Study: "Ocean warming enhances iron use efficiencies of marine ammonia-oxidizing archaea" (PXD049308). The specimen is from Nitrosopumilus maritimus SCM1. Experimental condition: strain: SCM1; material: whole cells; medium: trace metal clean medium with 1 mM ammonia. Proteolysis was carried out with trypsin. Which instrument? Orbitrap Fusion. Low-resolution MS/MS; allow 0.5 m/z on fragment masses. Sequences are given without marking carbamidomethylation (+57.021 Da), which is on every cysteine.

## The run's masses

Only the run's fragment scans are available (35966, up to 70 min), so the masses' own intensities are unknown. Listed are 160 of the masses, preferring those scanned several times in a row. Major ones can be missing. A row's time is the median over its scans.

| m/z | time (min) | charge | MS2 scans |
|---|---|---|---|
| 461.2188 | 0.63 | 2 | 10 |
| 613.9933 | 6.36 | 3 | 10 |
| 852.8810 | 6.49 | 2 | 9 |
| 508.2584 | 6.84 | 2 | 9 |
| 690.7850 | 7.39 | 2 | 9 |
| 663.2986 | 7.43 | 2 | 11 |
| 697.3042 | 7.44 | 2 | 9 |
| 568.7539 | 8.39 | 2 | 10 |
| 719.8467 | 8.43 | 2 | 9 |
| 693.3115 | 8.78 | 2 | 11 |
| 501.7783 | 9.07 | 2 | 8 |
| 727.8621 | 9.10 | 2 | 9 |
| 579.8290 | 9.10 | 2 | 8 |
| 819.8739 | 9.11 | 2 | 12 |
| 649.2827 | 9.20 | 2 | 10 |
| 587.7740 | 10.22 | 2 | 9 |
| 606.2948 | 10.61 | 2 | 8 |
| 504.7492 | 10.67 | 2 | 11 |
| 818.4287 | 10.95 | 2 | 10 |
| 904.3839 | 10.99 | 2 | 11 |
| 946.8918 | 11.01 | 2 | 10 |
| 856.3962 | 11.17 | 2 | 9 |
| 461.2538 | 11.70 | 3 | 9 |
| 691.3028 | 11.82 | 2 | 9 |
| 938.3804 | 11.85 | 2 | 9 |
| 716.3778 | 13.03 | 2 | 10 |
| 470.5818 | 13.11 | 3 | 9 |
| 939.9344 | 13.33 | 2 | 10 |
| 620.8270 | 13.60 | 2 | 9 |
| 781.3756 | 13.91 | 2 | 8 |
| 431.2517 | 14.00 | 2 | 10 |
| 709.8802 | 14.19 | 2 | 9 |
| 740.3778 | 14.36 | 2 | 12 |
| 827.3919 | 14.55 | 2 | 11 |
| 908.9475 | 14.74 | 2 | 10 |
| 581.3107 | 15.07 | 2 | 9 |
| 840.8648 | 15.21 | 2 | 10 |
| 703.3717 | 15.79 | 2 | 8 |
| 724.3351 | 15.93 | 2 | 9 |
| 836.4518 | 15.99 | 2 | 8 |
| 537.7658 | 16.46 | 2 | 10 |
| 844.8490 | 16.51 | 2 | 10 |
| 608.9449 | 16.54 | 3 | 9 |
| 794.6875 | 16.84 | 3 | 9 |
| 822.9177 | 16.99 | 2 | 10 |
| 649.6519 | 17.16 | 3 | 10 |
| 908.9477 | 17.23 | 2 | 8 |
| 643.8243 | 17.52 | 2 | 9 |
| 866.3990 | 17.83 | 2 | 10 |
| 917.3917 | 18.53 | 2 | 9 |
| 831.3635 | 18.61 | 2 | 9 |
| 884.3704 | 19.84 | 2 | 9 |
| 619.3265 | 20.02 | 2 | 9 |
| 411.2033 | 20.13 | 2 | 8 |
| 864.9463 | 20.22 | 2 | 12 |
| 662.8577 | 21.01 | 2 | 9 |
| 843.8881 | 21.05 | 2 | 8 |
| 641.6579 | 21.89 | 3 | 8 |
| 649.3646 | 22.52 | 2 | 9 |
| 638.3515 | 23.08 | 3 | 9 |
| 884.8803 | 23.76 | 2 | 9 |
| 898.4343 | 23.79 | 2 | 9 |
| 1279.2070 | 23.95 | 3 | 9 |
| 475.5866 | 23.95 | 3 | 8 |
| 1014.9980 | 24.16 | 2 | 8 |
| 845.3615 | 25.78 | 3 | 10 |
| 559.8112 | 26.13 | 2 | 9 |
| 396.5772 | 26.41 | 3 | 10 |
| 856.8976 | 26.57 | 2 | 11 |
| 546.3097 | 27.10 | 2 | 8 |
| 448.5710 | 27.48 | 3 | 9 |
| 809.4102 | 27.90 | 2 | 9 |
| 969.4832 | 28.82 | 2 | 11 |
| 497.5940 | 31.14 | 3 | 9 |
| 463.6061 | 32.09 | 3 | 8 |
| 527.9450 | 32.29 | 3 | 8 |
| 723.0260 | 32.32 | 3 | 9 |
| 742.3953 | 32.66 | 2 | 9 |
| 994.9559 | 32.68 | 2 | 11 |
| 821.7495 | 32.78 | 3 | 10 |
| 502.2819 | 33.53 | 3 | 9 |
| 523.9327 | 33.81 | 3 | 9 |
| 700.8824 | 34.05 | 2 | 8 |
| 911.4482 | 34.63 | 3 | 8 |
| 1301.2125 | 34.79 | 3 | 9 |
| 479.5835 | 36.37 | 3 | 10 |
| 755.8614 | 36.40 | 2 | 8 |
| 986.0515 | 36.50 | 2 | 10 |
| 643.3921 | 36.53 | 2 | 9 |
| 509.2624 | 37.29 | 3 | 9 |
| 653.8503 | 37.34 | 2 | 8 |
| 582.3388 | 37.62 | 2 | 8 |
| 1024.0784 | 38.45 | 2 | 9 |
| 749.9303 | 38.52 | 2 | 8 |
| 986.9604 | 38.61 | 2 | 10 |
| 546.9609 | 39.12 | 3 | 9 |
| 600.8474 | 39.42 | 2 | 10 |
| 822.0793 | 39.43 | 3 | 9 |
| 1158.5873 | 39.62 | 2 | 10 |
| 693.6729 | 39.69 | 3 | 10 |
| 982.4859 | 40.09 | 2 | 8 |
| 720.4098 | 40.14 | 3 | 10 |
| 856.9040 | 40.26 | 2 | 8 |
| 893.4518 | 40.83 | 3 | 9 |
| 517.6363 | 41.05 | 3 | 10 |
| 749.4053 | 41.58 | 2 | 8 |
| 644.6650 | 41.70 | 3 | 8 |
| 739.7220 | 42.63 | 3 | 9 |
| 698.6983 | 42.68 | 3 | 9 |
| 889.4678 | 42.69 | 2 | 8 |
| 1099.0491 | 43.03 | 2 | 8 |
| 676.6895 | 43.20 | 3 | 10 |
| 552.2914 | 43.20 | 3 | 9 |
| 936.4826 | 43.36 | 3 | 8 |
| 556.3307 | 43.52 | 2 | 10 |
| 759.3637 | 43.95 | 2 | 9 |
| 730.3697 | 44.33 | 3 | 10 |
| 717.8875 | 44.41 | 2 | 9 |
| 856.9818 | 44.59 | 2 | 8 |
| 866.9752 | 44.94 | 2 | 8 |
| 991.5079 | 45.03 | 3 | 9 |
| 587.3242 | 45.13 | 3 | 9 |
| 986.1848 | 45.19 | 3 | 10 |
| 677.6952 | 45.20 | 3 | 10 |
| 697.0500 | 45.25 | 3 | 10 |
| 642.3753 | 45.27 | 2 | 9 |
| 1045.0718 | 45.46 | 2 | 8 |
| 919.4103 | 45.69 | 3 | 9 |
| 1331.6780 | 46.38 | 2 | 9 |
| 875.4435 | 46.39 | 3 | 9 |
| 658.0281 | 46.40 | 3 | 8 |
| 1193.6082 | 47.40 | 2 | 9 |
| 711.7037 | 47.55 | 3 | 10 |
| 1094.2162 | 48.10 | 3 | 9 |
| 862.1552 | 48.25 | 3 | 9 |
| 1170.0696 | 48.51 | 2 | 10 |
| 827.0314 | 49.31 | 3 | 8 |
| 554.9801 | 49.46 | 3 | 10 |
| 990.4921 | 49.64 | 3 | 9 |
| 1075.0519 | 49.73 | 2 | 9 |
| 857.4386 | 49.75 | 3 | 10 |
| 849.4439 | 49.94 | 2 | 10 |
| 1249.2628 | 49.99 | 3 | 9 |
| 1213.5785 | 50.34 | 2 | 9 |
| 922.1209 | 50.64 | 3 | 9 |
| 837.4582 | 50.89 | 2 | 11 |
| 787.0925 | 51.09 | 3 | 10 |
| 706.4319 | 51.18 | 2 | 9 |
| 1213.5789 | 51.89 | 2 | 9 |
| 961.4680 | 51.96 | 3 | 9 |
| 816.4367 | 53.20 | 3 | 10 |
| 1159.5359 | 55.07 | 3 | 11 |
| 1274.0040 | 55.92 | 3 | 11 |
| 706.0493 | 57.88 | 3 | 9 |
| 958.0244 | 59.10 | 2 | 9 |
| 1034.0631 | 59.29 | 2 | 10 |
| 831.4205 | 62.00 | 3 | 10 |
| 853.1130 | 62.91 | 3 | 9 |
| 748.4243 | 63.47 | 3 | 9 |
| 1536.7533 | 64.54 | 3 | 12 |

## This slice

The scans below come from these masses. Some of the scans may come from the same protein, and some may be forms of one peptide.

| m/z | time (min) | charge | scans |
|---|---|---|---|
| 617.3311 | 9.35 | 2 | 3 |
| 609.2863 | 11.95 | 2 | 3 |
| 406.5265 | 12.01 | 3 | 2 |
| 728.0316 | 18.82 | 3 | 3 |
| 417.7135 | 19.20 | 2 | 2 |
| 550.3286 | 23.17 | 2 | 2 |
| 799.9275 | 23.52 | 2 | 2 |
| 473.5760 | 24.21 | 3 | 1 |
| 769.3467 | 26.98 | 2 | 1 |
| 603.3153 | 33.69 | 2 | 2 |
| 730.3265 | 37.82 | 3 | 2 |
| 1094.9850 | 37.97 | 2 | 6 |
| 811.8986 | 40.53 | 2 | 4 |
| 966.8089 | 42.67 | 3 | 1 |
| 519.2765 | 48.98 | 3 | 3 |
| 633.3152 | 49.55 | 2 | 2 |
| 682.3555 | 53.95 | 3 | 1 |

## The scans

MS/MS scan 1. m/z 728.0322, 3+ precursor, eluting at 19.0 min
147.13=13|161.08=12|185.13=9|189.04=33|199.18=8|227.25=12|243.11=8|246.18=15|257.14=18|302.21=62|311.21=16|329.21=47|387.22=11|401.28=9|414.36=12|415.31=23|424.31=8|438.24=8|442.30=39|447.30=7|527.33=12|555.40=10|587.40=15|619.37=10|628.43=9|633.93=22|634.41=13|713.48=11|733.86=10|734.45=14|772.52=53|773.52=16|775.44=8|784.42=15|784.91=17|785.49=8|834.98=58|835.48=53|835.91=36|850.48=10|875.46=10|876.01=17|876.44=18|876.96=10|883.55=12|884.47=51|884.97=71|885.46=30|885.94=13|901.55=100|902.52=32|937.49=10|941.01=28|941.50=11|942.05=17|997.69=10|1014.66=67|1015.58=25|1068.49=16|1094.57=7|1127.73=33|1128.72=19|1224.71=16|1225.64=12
Explained peaks:
y(1)+ 147.13
y(4)+ 447.30
y(6)+ 713.48
y(7)+ 850.48
y(8)+ 937.49
y(9)+ 1068.49
y(11)+ 1224.71
y(13)++ 733.86
y(14)++ 784.42
y(15)++ 834.98
y(16)++ 884.47
y(17)++ 941.01
y(18)++ 997.69
b(2)+ 189.04
b(3)+ 302.21
b(4)+ 415.31
y(2)-H2O+ 257.14
a(2)+ 161.08
a(6)+ 587.40
y(11)+ M+1 1225.64
Peptide: GMLLVTTNQGVMSHHEATQK, 99%
Protein: Small ribosomal subunit protein uS8 (rps8, A9A5I0)

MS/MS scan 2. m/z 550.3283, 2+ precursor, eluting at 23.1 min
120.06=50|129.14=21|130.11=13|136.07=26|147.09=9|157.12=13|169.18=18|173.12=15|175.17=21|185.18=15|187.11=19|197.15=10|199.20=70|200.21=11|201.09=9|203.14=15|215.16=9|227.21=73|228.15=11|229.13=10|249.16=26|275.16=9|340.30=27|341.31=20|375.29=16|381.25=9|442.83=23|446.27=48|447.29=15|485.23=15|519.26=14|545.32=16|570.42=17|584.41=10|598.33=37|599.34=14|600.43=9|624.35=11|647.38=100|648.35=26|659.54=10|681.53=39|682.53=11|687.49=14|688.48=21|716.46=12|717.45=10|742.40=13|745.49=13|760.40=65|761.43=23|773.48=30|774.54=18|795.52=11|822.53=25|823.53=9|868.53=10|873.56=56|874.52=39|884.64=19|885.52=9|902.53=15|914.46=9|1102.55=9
Explained peaks:
y(1)+ 175.17
y(5)+ 519.26
y(7)+ 647.38
y(8)+ 760.40
y(9)+ 873.56
b(2)+ 227.21
b(3)+ 340.30
y(1)-H2O+ 157.12
y(8)-H2O+ 742.40
a(2)+ 199.20
y(7)+ M+1 648.35
y(8)+ M+1 761.43
y(9)+ M+1 874.52
Peptide: LIILGAGEGTR, 99%
Protein: MobA-like NTP transferase domain-containing protein (Nmar_0662, A9A3C9)

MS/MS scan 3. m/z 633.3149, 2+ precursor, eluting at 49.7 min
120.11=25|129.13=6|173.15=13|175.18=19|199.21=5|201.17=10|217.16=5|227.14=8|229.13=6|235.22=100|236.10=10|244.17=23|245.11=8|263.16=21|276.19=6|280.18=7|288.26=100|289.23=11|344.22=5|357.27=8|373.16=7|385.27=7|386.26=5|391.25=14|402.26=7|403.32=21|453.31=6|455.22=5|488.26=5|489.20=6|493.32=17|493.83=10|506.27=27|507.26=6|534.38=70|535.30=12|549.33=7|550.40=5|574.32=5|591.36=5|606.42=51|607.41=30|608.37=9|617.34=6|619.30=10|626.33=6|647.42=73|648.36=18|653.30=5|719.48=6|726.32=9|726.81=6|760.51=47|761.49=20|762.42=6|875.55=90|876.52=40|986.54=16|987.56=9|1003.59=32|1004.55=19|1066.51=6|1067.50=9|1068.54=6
Explained peaks:
y(1)+ 175.18
y(2)+ 288.26
y(3)+ 403.32
y(4)+ 534.38
y(5)+ 647.42
y(6)+ 760.51
y(7)+ 875.55
y(8)+ 1003.59
b(2)+ 263.16
b(3)+ 391.25
b(4)+ 506.27
b(5)+ 619.30
y(3)-H2O+ 385.27
y(8)-NH3+ 986.54
y(8)-H2O++ 493.32
b(3)-H2O+ 373.16
b(4)-H2O+ 488.26
b(4)-NH3+ 489.20
a(2)+ 235.22
a(5)+ 591.36
immonium F 120.11
b(4)+ M+1 507.26
y(4)+ M+1 535.30
y(5)+ M+1 648.36
y(6)+ M+1 761.49
y(7)+ M+1 876.52
y(8)-NH3+ M+1 987.56
y(8)+ M+1 1004.55
Peptide: DFQDLIMDLR, 99%
Protein: Chlorite dismutase (Nmar_0515, A9A1Z8)

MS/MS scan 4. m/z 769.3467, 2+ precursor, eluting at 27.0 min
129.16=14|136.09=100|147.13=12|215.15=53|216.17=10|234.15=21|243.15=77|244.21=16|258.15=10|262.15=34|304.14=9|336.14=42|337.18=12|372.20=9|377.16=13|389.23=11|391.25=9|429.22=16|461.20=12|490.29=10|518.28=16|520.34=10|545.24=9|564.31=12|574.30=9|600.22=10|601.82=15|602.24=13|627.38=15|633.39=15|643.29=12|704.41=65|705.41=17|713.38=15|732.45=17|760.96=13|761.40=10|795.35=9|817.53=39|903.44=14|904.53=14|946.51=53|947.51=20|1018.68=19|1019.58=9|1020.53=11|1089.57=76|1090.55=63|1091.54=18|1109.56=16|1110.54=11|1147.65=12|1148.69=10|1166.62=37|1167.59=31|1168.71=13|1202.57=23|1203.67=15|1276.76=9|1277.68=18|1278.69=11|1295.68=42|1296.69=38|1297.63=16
Explained peaks:
y(1)+ 147.13
y(2)+ 262.15
y(3)+ 377.16
y(4)+ 490.29
y(5)+ 627.38
y(7)+ 903.44
y(9)+ 1089.57
y(9)++ 545.24
y(10)+ 1202.57
y(10)++ 601.82
b(3)+ 336.14
b(11)+ 1276.76
y(1)-H2O+ 129.16
immonium Y 136.09
y(9)+ M+1 1090.55
y(10)+ M+1 1203.67
Peptide: DGYIGEFEHIDDK, 99%
Protein: Small ribosomal subunit protein uS8 (rps8, A9A5I0)

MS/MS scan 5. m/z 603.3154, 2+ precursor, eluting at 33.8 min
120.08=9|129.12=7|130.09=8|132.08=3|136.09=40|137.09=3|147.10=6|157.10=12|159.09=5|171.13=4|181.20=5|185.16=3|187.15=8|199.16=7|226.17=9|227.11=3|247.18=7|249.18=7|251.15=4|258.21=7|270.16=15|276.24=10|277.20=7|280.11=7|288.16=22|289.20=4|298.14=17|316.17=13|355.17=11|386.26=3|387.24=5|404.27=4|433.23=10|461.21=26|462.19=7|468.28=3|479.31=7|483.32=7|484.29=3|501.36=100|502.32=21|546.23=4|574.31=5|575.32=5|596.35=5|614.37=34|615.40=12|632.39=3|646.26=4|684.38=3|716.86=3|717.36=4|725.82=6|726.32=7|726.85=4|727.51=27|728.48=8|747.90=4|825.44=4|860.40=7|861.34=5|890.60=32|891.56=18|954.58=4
Explained peaks:
y(1)+ 147.10
y(2)+ 276.24
y(3)+ 404.27
y(4)+ 501.36
y(5)+ 614.37
y(6)+ 727.51
y(7)+ 890.60
b(2)+ 316.17
b(3)+ 479.31
y(1)-H2O+ 129.12
y(2)-H2O+ 258.21
y(3)-H2O+ 386.26
y(3)-NH3+ 387.24
y(4)-H2O+ 483.32
y(5)-H2O+ 596.35
b(2)-H2O+ 298.14
b(3)-H2O+ 461.21
b(4)-H2O+ 574.31
a(2)+ 288.16
immonium Y 136.09
immonium W 159.09
b(3)-H2O+ M+1 462.19
y(4)+ M+1 502.32
y(5)+ M+1 615.40
y(6)+ M+1 728.48
y(7)+ M+1 891.56
Peptide: EWYLLPQEK, 99%
Protein: Chlorite dismutase (Nmar_0515, A9A1Z8)

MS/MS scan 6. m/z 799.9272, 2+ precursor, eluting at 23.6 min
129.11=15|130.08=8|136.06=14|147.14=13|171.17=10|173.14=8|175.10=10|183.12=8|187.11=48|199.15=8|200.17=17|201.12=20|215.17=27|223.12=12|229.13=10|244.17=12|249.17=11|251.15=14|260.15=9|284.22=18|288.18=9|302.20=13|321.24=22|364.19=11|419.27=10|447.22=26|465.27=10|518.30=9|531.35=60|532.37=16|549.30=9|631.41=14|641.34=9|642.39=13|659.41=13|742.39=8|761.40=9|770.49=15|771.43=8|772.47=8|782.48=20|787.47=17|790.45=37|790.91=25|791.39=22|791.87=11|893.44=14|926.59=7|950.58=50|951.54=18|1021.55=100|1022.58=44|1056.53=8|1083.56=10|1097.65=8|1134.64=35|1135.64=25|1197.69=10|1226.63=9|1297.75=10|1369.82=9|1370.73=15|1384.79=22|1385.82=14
Explained peaks:
y(1)+ 147.14
y(3)+ 321.24
y(5)+ 531.35
y(6)+ 659.41
y(7)+ 787.47
y(8)+ 950.58
y(9)+ 1021.55
y(10)+ 1134.64
y(11)+ 1297.75
y(12)+ 1384.79
b(2)+ 215.17
b(3)+ 302.20
b(4)+ 465.27
y(1)-H2O+ 129.11
y(6)-NH3+ 642.39
y(7)-NH3+ 770.49
b(3)-H2O+ 284.22
b(4)-H2O+ 447.22
b(6)-H2O+ 631.41
a(2)+ 187.11
prec-H2O++ 790.45
immonium Y 136.06
y(5)+ M+1 532.37
y(7)-NH3+ M+1 771.43
y(8)+ M+1 951.54
y(9)+ M+1 1022.58
y(10)+ M+1 1135.64
y(12)+ M+1 1385.82
Peptide: TLSYIAYQQPISSK, 99%
Protein: Chromosome segregation and condensation protein ScpB (Nmar_0521, A9A204)

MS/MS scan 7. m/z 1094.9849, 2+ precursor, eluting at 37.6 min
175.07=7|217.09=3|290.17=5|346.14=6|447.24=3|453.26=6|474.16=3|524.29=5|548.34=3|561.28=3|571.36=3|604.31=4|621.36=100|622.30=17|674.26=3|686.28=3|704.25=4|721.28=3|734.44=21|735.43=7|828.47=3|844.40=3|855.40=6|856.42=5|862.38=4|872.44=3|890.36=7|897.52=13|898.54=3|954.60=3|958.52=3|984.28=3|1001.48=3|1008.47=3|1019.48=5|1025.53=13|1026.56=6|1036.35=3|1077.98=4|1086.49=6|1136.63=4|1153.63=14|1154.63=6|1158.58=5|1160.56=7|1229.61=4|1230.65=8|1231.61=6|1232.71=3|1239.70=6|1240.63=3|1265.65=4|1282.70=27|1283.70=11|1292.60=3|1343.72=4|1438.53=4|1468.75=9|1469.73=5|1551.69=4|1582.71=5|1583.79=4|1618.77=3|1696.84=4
Explained peaks:
y(1)+ 175.07
y(2)+ 290.17
y(3)+ 453.26
y(4)+ 524.29
y(5)+ 621.36
y(6)+ 734.44
y(7)+ 897.52
y(8)+ 1025.53
y(9)+ 1153.63
y(10)+ 1282.70
y(11)+ 1468.75
y(12)+ 1582.71
y(13)+ 1696.84
b(2)+ 217.09
b(3)+ 346.14
b(6)+ 721.28
b(8)+ 1036.35
b(10)+ 1292.60
y(5)-NH3+ 604.31
y(9)-NH3+ 1136.63
y(10)-NH3+ 1265.65
b(6)-NH3+ 704.25
b(7)-NH3+ 890.36
b(8)-NH3+ 1019.48
b(11)-NH3+ 1438.53
b(12)-NH3+ 1551.69
y(5)+ M+1 622.30
y(6)+ M+1 735.43
y(7)+ M+1 898.54
y(8)+ M+1 1026.56
y(9)+ M+1 1154.63
y(10)+ M+1 1283.70
y(11)+ M+1 1469.73
y(12)+ M+1 1583.79
Peptide: TDEFNNWEQQYLPAYDR, 99%
Protein: Small ribosomal subunit protein uS8 (rps8, A9A5I0)

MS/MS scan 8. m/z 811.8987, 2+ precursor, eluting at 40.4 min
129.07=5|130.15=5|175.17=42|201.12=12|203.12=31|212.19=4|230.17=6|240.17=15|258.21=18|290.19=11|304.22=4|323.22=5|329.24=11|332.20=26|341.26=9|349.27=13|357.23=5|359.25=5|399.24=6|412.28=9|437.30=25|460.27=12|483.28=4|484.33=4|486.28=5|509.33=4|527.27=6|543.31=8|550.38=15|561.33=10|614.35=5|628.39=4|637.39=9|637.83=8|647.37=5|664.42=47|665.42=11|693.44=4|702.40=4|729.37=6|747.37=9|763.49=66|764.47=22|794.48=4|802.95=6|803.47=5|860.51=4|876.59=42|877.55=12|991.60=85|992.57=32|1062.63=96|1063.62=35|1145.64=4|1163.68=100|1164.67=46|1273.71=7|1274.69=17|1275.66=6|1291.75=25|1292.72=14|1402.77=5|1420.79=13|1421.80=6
Explained peaks:
y(2)+ 290.19
y(3)+ 437.30
y(4)+ 550.38
y(5)+ 664.42
y(6)+ 763.49
y(7)+ 876.59
y(8)+ 991.60
y(9)+ 1062.63
y(10)+ 1163.68
y(11)+ 1291.75
y(12)+ 1420.79
b(2)+ 203.12
b(3)+ 332.20
b(4)+ 460.27
b(5)+ 561.33
b(7)+ 747.37
b(8)+ 860.51
y(5)-NH3+ 647.37
y(10)-H2O+ 1145.64
y(11)-H2O+ 1273.71
y(11)-NH3+ 1274.69
y(11)-H2O++ 637.39
y(12)-H2O+ 1402.77
b(5)-H2O+ 543.31
b(6)-H2O+ 614.35
b(7)-H2O+ 729.37
a(3)+ 304.22
y(1)+ or a(2)+ 175.17
prec-H2O++ 802.95
y(5)+ M+1 665.42
y(6)+ M+1 764.47
y(7)+ M+1 877.55
y(8)+ M+1 992.57
y(9)+ M+1 1063.62
y(10)+ M+1 1164.67
y(11)-NH3+ M+1 1275.66
y(11)+ M+1 1292.72
y(12)+ M+1 1421.80
Peptide: MAEQTADIVNLFDR, 99%
Protein: Chemotaxis protein (Nmar_0445, A9A5E2)

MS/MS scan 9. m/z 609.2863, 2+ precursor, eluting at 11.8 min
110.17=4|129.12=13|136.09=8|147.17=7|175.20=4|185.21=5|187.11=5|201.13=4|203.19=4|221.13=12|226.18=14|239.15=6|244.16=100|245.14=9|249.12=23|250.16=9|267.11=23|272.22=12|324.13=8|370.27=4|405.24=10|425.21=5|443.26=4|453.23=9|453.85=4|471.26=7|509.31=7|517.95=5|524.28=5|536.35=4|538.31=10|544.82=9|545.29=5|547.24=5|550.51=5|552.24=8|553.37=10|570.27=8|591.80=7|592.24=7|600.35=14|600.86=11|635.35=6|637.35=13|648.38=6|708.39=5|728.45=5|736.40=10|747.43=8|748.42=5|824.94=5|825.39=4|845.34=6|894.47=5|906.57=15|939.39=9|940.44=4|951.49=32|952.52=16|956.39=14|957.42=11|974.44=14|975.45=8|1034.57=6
Explained peaks:
y(1)+ 147.17
y(2)+ 244.16
y(5)+ 547.24
y(6)+ 648.38
y(7)+ 747.43
y(8)+ 894.47
y(9)+ 951.49
y(10)++ 544.82
b(2)+ 267.11
b(3)+ 324.13
b(4)+ 471.26
b(5)+ 570.27
b(7)+ 728.45
b(9)+ 974.44
y(1)-H2O+ 129.12
y(2)-H2O+ 226.18
b(2)-H2O+ 249.12
b(4)-H2O+ 453.23
b(5)-H2O+ 552.24
b(9)-H2O+ 956.39
a(2)+ 239.15
a(4)+ 443.26
prec-H2O++ 600.35
immonium H 110.17
y(9)+ M+1 952.52
b(9)+ M+1 975.45
Peptide: EHGFVTGMDPK, 99%
Protein: Chlorite dismutase (Nmar_0515, A9A1Z8)

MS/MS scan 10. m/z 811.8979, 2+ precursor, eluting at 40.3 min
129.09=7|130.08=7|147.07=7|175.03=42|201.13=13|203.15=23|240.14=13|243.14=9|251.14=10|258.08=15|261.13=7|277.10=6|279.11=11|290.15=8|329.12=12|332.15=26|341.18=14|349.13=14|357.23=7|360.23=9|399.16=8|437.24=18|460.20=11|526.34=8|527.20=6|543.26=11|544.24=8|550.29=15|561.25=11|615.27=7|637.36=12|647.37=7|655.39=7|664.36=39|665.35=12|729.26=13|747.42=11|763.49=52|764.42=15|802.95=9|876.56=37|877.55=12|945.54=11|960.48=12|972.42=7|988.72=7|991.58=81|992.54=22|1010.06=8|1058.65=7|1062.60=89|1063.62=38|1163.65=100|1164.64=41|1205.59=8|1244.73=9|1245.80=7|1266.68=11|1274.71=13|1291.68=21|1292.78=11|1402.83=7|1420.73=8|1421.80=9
The same precursor as scan 8 and at about the same time. Recurring here: that scan's y(4)+, y(5)+, y(6)+, y(7)+, y(8)+, y(9)+, y(10)+ and y(11)+.
Explained peaks:
y(2)+ 290.15
y(3)+ 437.24
y(4)+ 550.29
y(5)+ 664.36
y(6)+ 763.49
y(7)+ 876.56
y(8)+ 991.58
y(9)+ 1062.60
y(10)+ 1163.65
y(11)+ 1291.68
b(2)+ 203.15
b(3)+ 332.15
b(4)+ 460.20
b(5)+ 561.25
b(7)+ 747.42
y(5)-NH3+ 647.37
y(11)-NH3+ 1274.71
y(11)-H2O++ 637.36
y(12)-H2O+ 1402.83
b(5)-H2O+ 543.26
b(6)-NH3+ 615.27
b(7)-H2O+ 729.26
a(2)+ or y(1)+ 175.03
prec-H2O++ 802.95
y(5)+ M+1 665.35
y(6)+ M+1 764.42
y(7)+ M+1 877.55
y(8)+ M+1 992.54
y(9)+ M+1 1063.62
y(10)+ M+1 1164.64
y(11)+ M+1 1292.78
Peptide: MAEQTADIVNLFDR, 99%
Protein: Chemotaxis protein (Nmar_0445, A9A5E2)

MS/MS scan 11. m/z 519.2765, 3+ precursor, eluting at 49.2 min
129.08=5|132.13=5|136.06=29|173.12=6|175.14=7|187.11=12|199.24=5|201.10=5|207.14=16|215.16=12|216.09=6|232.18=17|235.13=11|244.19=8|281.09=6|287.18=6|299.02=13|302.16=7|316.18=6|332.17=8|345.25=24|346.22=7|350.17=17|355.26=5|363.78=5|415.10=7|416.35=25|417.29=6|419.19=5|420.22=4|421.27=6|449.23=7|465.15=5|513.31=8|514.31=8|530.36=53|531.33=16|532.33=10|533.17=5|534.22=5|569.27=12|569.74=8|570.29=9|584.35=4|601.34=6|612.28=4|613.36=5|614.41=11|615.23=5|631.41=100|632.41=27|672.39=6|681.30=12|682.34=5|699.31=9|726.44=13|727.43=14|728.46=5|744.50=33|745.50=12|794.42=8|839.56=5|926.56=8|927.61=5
Explained peaks:
y(1)+ 175.14
y(2)+ 232.18
y(3)+ 345.25
y(3)++ 173.12
y(4)+ 416.35
y(5)+ 530.36
y(6)+ 631.41
y(6)++ 316.18
y(7)+ 744.50
b(2)+ 235.13
b(3)+ 350.17
b(4)+ 449.23
b(5)+ 612.28
b(6)+ 699.31
y(2)-NH3+ 215.16
y(6)-H2O+ 613.36
y(6)-NH3+ 614.41
y(7)-H2O+ 726.44
y(7)-NH3+ 727.43
y(8)-H2O+ 839.56
y(9)-H2O+ 926.56
b(3)-H2O+ 332.17
b(6)-H2O+ 681.30
b(7)-H2O+ 794.42
a(2)+ 207.14
a(5)+ 584.35
immonium Y 136.06
y(4)+ M+1 417.29
y(5)+ M+1 531.33
y(6)-NH3+ M+1 615.23
y(6)+ M+1 632.41
y(7)-NH3+ M+1 728.46
y(7)+ M+1 745.50
Peptide: FSDVYSILTNAIGR, 99%
Protein: Chemotaxis protein (Nmar_0445, A9A5E2)

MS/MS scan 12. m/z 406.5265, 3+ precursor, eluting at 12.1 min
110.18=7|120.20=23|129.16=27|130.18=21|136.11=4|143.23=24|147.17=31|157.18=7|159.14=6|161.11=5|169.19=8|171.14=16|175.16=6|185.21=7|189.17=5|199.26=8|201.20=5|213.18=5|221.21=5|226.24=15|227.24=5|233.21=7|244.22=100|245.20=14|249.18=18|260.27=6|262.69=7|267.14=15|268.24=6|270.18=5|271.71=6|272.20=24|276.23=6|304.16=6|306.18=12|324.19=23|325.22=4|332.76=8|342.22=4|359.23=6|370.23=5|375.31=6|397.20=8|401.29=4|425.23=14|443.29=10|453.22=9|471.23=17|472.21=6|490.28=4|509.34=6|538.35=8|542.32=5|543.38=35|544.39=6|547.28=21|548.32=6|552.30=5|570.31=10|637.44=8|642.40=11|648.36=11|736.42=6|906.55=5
Same neutral mass as scan 9, in a different charge state and at about the same time. Recurring here: that scan's b(2)+, b(3)+, b(4)+, b(5)+, y(1)+, y(2)+, y(5)+ and y(6)+.
Explained peaks:
y(1)+ 147.17
y(2)+ 244.22
y(3)+ 359.23
y(4)+ 490.28
y(5)+ 547.28
y(6)+ 648.36
b(2)+ 267.14
b(3)+ 324.19
b(4)+ 471.23
b(5)+ 570.31
y(1)-H2O+ 129.16
y(2)-H2O+ 226.24
y(3)-NH3+ 342.22
b(2)-H2O+ 249.18
b(3)-H2O+ 306.18
b(4)-H2O+ 453.22
b(5)-H2O+ 552.30
a(4)+ 443.29
immonium H 110.18
immonium F 120.20
y(5)+ M+1 548.32
Peptide: EHGFVTGMDPK, 99%
Protein: Chlorite dismutase (Nmar_0515, A9A1Z8)

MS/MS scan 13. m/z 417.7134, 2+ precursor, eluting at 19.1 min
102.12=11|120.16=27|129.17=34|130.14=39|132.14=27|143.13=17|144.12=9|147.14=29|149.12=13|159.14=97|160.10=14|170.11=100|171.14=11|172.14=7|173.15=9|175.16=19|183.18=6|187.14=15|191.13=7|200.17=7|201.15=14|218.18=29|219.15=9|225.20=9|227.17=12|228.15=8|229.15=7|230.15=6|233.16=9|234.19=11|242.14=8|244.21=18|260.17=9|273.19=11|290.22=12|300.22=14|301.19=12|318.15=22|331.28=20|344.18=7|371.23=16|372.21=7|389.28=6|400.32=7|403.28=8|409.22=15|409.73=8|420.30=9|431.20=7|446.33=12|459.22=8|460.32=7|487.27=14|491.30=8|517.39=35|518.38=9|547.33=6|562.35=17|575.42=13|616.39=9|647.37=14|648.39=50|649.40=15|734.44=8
Explained peaks:
y(1)+ 147.14
y(2)+ 218.18
y(3)+ 331.28
y(4)+ 446.33
y(5)+ 517.39
y(6)+ 648.39
b(2)+ 318.15
b(3)+ 389.28
y(1)-H2O+ 129.17
y(1)-NH3+ 130.14
y(2)-H2O+ 200.17
y(2)-NH3+ 201.15
b(2)-H2O+ 300.22
b(3)-H2O+ 371.23
a(2)+ 290.22
y(5)+ M+1 518.38
y(6)+ M+1 649.40
Peptide: WMADLAK, 99%
Protein: Chlorite dismutase (Nmar_0515, A9A1Z8)

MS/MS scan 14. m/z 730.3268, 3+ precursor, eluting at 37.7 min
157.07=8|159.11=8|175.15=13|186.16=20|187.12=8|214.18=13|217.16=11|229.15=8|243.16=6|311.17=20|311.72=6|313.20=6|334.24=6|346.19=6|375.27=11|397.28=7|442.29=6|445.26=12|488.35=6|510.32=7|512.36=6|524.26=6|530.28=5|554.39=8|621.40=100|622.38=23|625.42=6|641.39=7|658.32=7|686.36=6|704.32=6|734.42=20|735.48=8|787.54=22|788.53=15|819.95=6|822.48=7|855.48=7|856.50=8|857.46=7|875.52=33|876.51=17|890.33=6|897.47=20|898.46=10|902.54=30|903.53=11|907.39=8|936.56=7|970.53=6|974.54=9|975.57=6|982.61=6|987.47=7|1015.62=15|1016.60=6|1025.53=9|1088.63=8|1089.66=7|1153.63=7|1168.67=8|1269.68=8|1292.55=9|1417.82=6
Same neutral mass as scan 7, in a different charge state and at about the same time. Shared peaks include that scan's b(10)+, y(1)+, y(4)+, y(5)+, y(6)+, y(7)+, y(8)+ and y(9)+.
Explained peaks:
y(1)+ 175.15
y(4)+ 524.26
y(5)+ 621.40
y(5)++ 311.17
y(6)+ 734.42
y(7)+ 897.47
y(8)+ 1025.53
y(9)+ 1153.63
b(2)+ 217.16
b(3)+ 346.19
b(7)+ 907.39
b(10)+ 1292.55
y(1)-H2O+ 157.07
b(6)-NH3+ 704.32
b(7)-NH3+ 890.33
immonium W 159.11
y(5)+ M+1 622.38
y(6)+ M+1 735.48
y(7)+ M+1 898.46
Peptide: TDEFNNWEQQYLPAYDR, 99%
Protein: Small ribosomal subunit protein uS8 (rps8, A9A5I0)

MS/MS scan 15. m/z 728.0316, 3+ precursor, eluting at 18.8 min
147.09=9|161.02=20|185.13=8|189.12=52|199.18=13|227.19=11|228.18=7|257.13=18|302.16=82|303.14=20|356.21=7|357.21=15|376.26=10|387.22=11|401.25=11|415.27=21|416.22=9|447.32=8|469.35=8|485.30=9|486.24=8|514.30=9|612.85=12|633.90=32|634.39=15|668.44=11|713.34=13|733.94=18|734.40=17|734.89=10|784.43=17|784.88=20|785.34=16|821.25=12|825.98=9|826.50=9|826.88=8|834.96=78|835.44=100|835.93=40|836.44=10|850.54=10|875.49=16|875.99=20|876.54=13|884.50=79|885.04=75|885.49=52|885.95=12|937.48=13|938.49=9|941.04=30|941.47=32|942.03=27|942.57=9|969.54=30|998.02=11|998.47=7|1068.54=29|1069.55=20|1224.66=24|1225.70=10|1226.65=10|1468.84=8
The same precursor as scan 1 and at about the same time. The peaks in common include scan 1's y(8)+, y(9)+, y(11)+, y(13)++, y(14)++, y(15)++, y(16)++ and y(17)++.
Explained peaks:
y(1)+ 147.09
y(3)+ 376.26
y(4)+ 447.32
y(6)+ 713.34
y(6)++ 357.21
y(7)+ 850.54
y(8)+ 937.48
y(8)++ 469.35
y(9)+ 1068.54
y(11)+ 1224.66
y(11)++ 612.85
y(13)++ 733.94
y(14)++ 784.43
y(15)++ 834.96
y(16)++ 884.50
y(17)++ 941.04
b(2)+ 189.12
b(3)+ 302.16
b(4)+ 415.27
b(5)+ 514.30
y(2)-H2O+ 257.13
y(15)-H2O++ 825.98
y(16)-H2O++ 875.49
b(10)-NH3+ 998.47
a(2)+ 161.02
y(8)+ M+1 938.49
y(9)+ M+1 1069.55
y(11)+ M+1 1225.70
Peptide: GMLLVTTNQGVMSHHEATQK, 99%
Protein: Small ribosomal subunit protein uS8 (rps8, A9A5I0)

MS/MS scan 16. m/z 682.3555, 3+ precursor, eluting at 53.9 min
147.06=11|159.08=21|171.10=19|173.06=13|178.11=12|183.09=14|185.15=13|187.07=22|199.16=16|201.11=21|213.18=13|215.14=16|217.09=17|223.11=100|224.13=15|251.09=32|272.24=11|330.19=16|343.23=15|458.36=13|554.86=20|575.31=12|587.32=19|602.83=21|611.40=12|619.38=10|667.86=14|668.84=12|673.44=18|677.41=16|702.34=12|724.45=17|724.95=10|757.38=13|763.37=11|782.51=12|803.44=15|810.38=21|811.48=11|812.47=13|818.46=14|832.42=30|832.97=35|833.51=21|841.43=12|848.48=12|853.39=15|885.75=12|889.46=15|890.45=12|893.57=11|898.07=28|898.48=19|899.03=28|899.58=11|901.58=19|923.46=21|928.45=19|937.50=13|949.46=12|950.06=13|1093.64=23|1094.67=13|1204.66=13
Explained peaks:
y(1)+ 147.06
y(6)+ 673.44
y(7)+ 810.38
y(8)+ 923.46
y(10)+ 1093.64
y(11)++ 611.40
y(12)++ 667.86
y(13)++ 724.45
y(15)++ 832.42
y(16)++ 898.07
b(2)+ 251.09
b(16)++ 893.57
b(17)++ 950.06
y(11)-NH3+ 1204.66
b(14)-H2O++ 763.37
a(2)+ 223.11
y(7)+ M+1 811.48
y(10)+ M+1 1094.67
Peptide: SYMTDLLQGLIHNGQNIK, 99%
Protein: MobA-like NTP transferase domain-containing protein (Nmar_0662, A9A3C9)

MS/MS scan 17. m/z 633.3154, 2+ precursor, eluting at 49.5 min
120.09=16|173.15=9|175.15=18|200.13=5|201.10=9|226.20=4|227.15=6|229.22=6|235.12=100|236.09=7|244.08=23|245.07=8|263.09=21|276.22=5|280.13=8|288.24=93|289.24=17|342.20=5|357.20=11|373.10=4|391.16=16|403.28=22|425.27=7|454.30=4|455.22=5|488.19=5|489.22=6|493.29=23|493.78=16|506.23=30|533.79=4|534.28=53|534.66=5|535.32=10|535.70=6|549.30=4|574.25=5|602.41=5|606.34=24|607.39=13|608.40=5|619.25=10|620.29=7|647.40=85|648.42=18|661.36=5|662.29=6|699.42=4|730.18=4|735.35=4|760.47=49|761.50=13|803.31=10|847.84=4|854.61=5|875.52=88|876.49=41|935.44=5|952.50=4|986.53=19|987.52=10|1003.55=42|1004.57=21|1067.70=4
The same precursor as scan 3 and at about the same time. The peaks in common include that scan's y(1)+, y(2)+, y(3)+, y(4)+, y(5)+, y(6)+, y(7)+ and y(8)+.
Explained peaks:
y(1)+ 175.15
y(2)+ 288.24
y(3)+ 403.28
y(4)+ 534.28
y(5)+ 647.40
y(6)+ 760.47
y(7)+ 875.52
y(8)+ 1003.55
b(2)+ 263.09
b(3)+ 391.16
b(4)+ 506.23
b(5)+ 619.25
y(8)-NH3+ 986.53
y(8)-H2O++ 493.29
b(3)-H2O+ 373.10
b(4)-H2O+ 488.19
b(4)-NH3+ 489.22
b(5)-NH3+ 602.41
a(2)+ 235.12
immonium F 120.09
y(5)+ M+1 648.42
y(6)+ M+1 761.50
y(7)+ M+1 876.49
y(8)-NH3+ M+1 987.52
y(8)+ M+1 1004.57
Peptide: DFQDLIMDLR, 99%
Protein: Chlorite dismutase (Nmar_0515, A9A1Z8)

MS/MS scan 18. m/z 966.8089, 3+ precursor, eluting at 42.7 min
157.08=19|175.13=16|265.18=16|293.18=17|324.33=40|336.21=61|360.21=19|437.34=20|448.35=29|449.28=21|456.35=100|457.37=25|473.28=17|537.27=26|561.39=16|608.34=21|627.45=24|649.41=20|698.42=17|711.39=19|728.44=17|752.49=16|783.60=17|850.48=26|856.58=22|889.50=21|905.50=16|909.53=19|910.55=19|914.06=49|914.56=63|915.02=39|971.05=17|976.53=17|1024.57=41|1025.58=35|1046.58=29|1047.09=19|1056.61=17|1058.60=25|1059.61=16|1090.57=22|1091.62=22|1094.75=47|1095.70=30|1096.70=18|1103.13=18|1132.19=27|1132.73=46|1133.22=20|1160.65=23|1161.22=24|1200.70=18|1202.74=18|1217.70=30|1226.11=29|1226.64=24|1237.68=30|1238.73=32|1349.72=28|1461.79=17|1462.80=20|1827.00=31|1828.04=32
Explained peaks:
y(4)+ 448.35
y(5)+ 561.39
y(8)+ 909.53
y(9)+ 1024.57
y(16)++ 889.50
b(3)+ 336.21
y(12)-NH3+ 1349.72
y(13)-H2O+ 1461.79
y(13)-NH3+ 1462.80
b(9)-NH3+ 976.53
b(11)-H2O+ 1200.70
Peptide: DGYIMDIGQKPNSLDNIDGQYIGLMK, 90%
Protein: MobA-like NTP transferase domain-containing protein (Nmar_0662, A9A3C9)

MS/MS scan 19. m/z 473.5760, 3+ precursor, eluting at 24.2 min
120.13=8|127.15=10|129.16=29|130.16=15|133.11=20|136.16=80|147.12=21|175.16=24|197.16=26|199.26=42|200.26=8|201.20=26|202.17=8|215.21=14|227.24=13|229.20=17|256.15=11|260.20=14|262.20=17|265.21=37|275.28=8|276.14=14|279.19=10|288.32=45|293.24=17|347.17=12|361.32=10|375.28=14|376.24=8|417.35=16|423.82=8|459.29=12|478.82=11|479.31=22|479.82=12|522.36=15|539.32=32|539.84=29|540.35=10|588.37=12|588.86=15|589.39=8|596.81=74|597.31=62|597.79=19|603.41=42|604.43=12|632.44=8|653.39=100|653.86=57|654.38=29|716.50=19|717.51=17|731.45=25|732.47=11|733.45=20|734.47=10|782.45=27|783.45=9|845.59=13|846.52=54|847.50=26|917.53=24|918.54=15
Explained peaks:
y(1)+ 175.16
y(2)+ 288.32
y(3)+ 417.35
y(4)+ 603.41
y(5)+ 731.45
y(6)+ 846.52
y(6)++ 423.82
y(7)+ 917.53
y(7)++ 459.29
y(8)++ 539.32
y(9)++ 596.81
y(10)++ 653.39
b(2)+ 227.24
a(2)+ 199.26
y(4)+ M+1 604.43
y(5)+ M+1 732.47
y(6)+ M+1 847.50
y(7)+ M+1 918.54
Peptide: ILDCADKWEIR, 99%
Protein: Chemotaxis protein (Nmar_0445, A9A5E2)

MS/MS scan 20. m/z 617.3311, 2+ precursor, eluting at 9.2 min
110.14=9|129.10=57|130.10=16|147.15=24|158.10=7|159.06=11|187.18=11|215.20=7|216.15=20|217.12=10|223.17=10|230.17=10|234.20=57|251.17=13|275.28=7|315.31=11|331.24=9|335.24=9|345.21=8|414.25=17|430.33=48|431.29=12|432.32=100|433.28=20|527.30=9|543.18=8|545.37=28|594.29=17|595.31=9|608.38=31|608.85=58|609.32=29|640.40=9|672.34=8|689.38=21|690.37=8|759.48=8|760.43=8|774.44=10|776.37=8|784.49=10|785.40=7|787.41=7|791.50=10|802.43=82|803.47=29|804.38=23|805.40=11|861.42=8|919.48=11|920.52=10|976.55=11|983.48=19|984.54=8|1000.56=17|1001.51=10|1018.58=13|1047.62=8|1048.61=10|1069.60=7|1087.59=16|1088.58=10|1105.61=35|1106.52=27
Explained peaks:
y(1)+ 147.15
y(2)+ 234.20
y(3)+ 335.24
y(4)+ 432.32
y(5)+ 545.37
y(7)+ 759.48
y(8)+ 919.48
y(9)+ 1048.61
y(10)+ 1105.61
b(3)+ 315.31
b(6)+ 689.38
b(6)++ 345.21
b(7)+ 802.43
b(9)+ 1000.56
b(10)+ 1087.59
y(1)-H2O+ 129.10
y(2)-H2O+ 216.15
y(4)-H2O+ 414.25
y(6)-H2O+ 640.40
b(6)-NH3+ 672.34
b(7)-H2O+ 784.49
b(9)-NH3+ 983.48
b(10)-H2O+ 1069.60
a(2)+ 158.10
a(7)+ 774.44
prec-H2O++ 608.38
y(4)+ M+1 433.28
b(6)+ M+1 690.37
b(7)+ M+1 803.47
b(9)-NH3+ M+1 984.54
b(9)+ M+1 1001.51
y(10)+ M+1 1106.52
Peptide: KGECTILPTSK, 99%
Protein: Small ribosomal subunit protein uS8 (rps8, A9A5I0)

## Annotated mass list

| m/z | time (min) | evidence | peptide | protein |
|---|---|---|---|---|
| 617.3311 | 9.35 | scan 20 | KGECTILPTSK | rps8 |
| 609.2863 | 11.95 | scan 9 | EHGFVTGMDPK | Chlorite dismutase (A9A1Z8) |
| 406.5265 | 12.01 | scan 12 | EHGFVTGMDPK | Chlorite dismutase (A9A1Z8) |
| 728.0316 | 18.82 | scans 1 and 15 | GMLLVTTNQGVMSHHEATQK | rps8 |
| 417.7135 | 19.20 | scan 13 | WMADLAK | Chlorite dismutase (A9A1Z8) |
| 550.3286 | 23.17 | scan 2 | LIILGAGEGTR | MobA-like NTP transferase domain-containing protein (A9A3C9) |
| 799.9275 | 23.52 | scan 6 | TLSYIAYQQPISSK | Chromosome segregation and condensation protein ScpB (A9A204) |
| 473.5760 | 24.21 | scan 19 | ILDCADKWEIR | Chemotaxis protein (A9A5E2) |
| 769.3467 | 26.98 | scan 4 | DGYIGEFEHIDDK | rps8 |
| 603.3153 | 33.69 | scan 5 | EWYLLPQEK | Chlorite dismutase (A9A1Z8) |
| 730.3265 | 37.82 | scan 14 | TDEFNNWEQQYLPAYDR | rps8 |
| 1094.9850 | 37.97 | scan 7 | TDEFNNWEQQYLPAYDR | rps8 |
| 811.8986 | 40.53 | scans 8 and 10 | MAEQTADIVNLFDR | Chemotaxis protein (A9A5E2) |
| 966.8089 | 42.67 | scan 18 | DGYIMDIGQKPNSLDNIDGQYIGLMK | MobA-like NTP transferase domain-containing protein (A9A3C9) |
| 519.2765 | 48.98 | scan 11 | FSDVYSILTNAIGR | Chemotaxis protein (A9A5E2) |
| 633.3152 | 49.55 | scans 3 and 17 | DFQDLIMDLR | Chlorite dismutase (A9A1Z8) |
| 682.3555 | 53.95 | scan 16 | SYMTDLLQGLIHNGQNIK | MobA-like NTP transferase domain-containing protein (A9A3C9) |

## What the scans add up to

- Scans 1, 4, 7, 14, 15 and 20: 4 peptides of Small ribosomal subunit protein uS8 (rps8, A9A5I0). These scans cover residues 22-32, 44-56 and 83-119 of its 130 residues.
- Scans 2, 16 and 18: 3 peptides of MobA-like NTP transferase domain-containing protein (Nmar_0662, A9A3C9). These scans cover residues 4-14, 148-173 and 209-226 of its 263 residues.
- Scans 3, 5, 9, 12, 13 and 17: 4 peptides of Chlorite dismutase (Nmar_0515, A9A1Z8). These scans cover residues 23-29, 111-121, 134-142 and 186-195 of its 225 residues.
- Scans 8, 10, 11 and 19: 3 peptides of Chemotaxis protein (Nmar_0445, A9A5E2). These scans cover residues 418-431 and 454-478 of its 509 residues.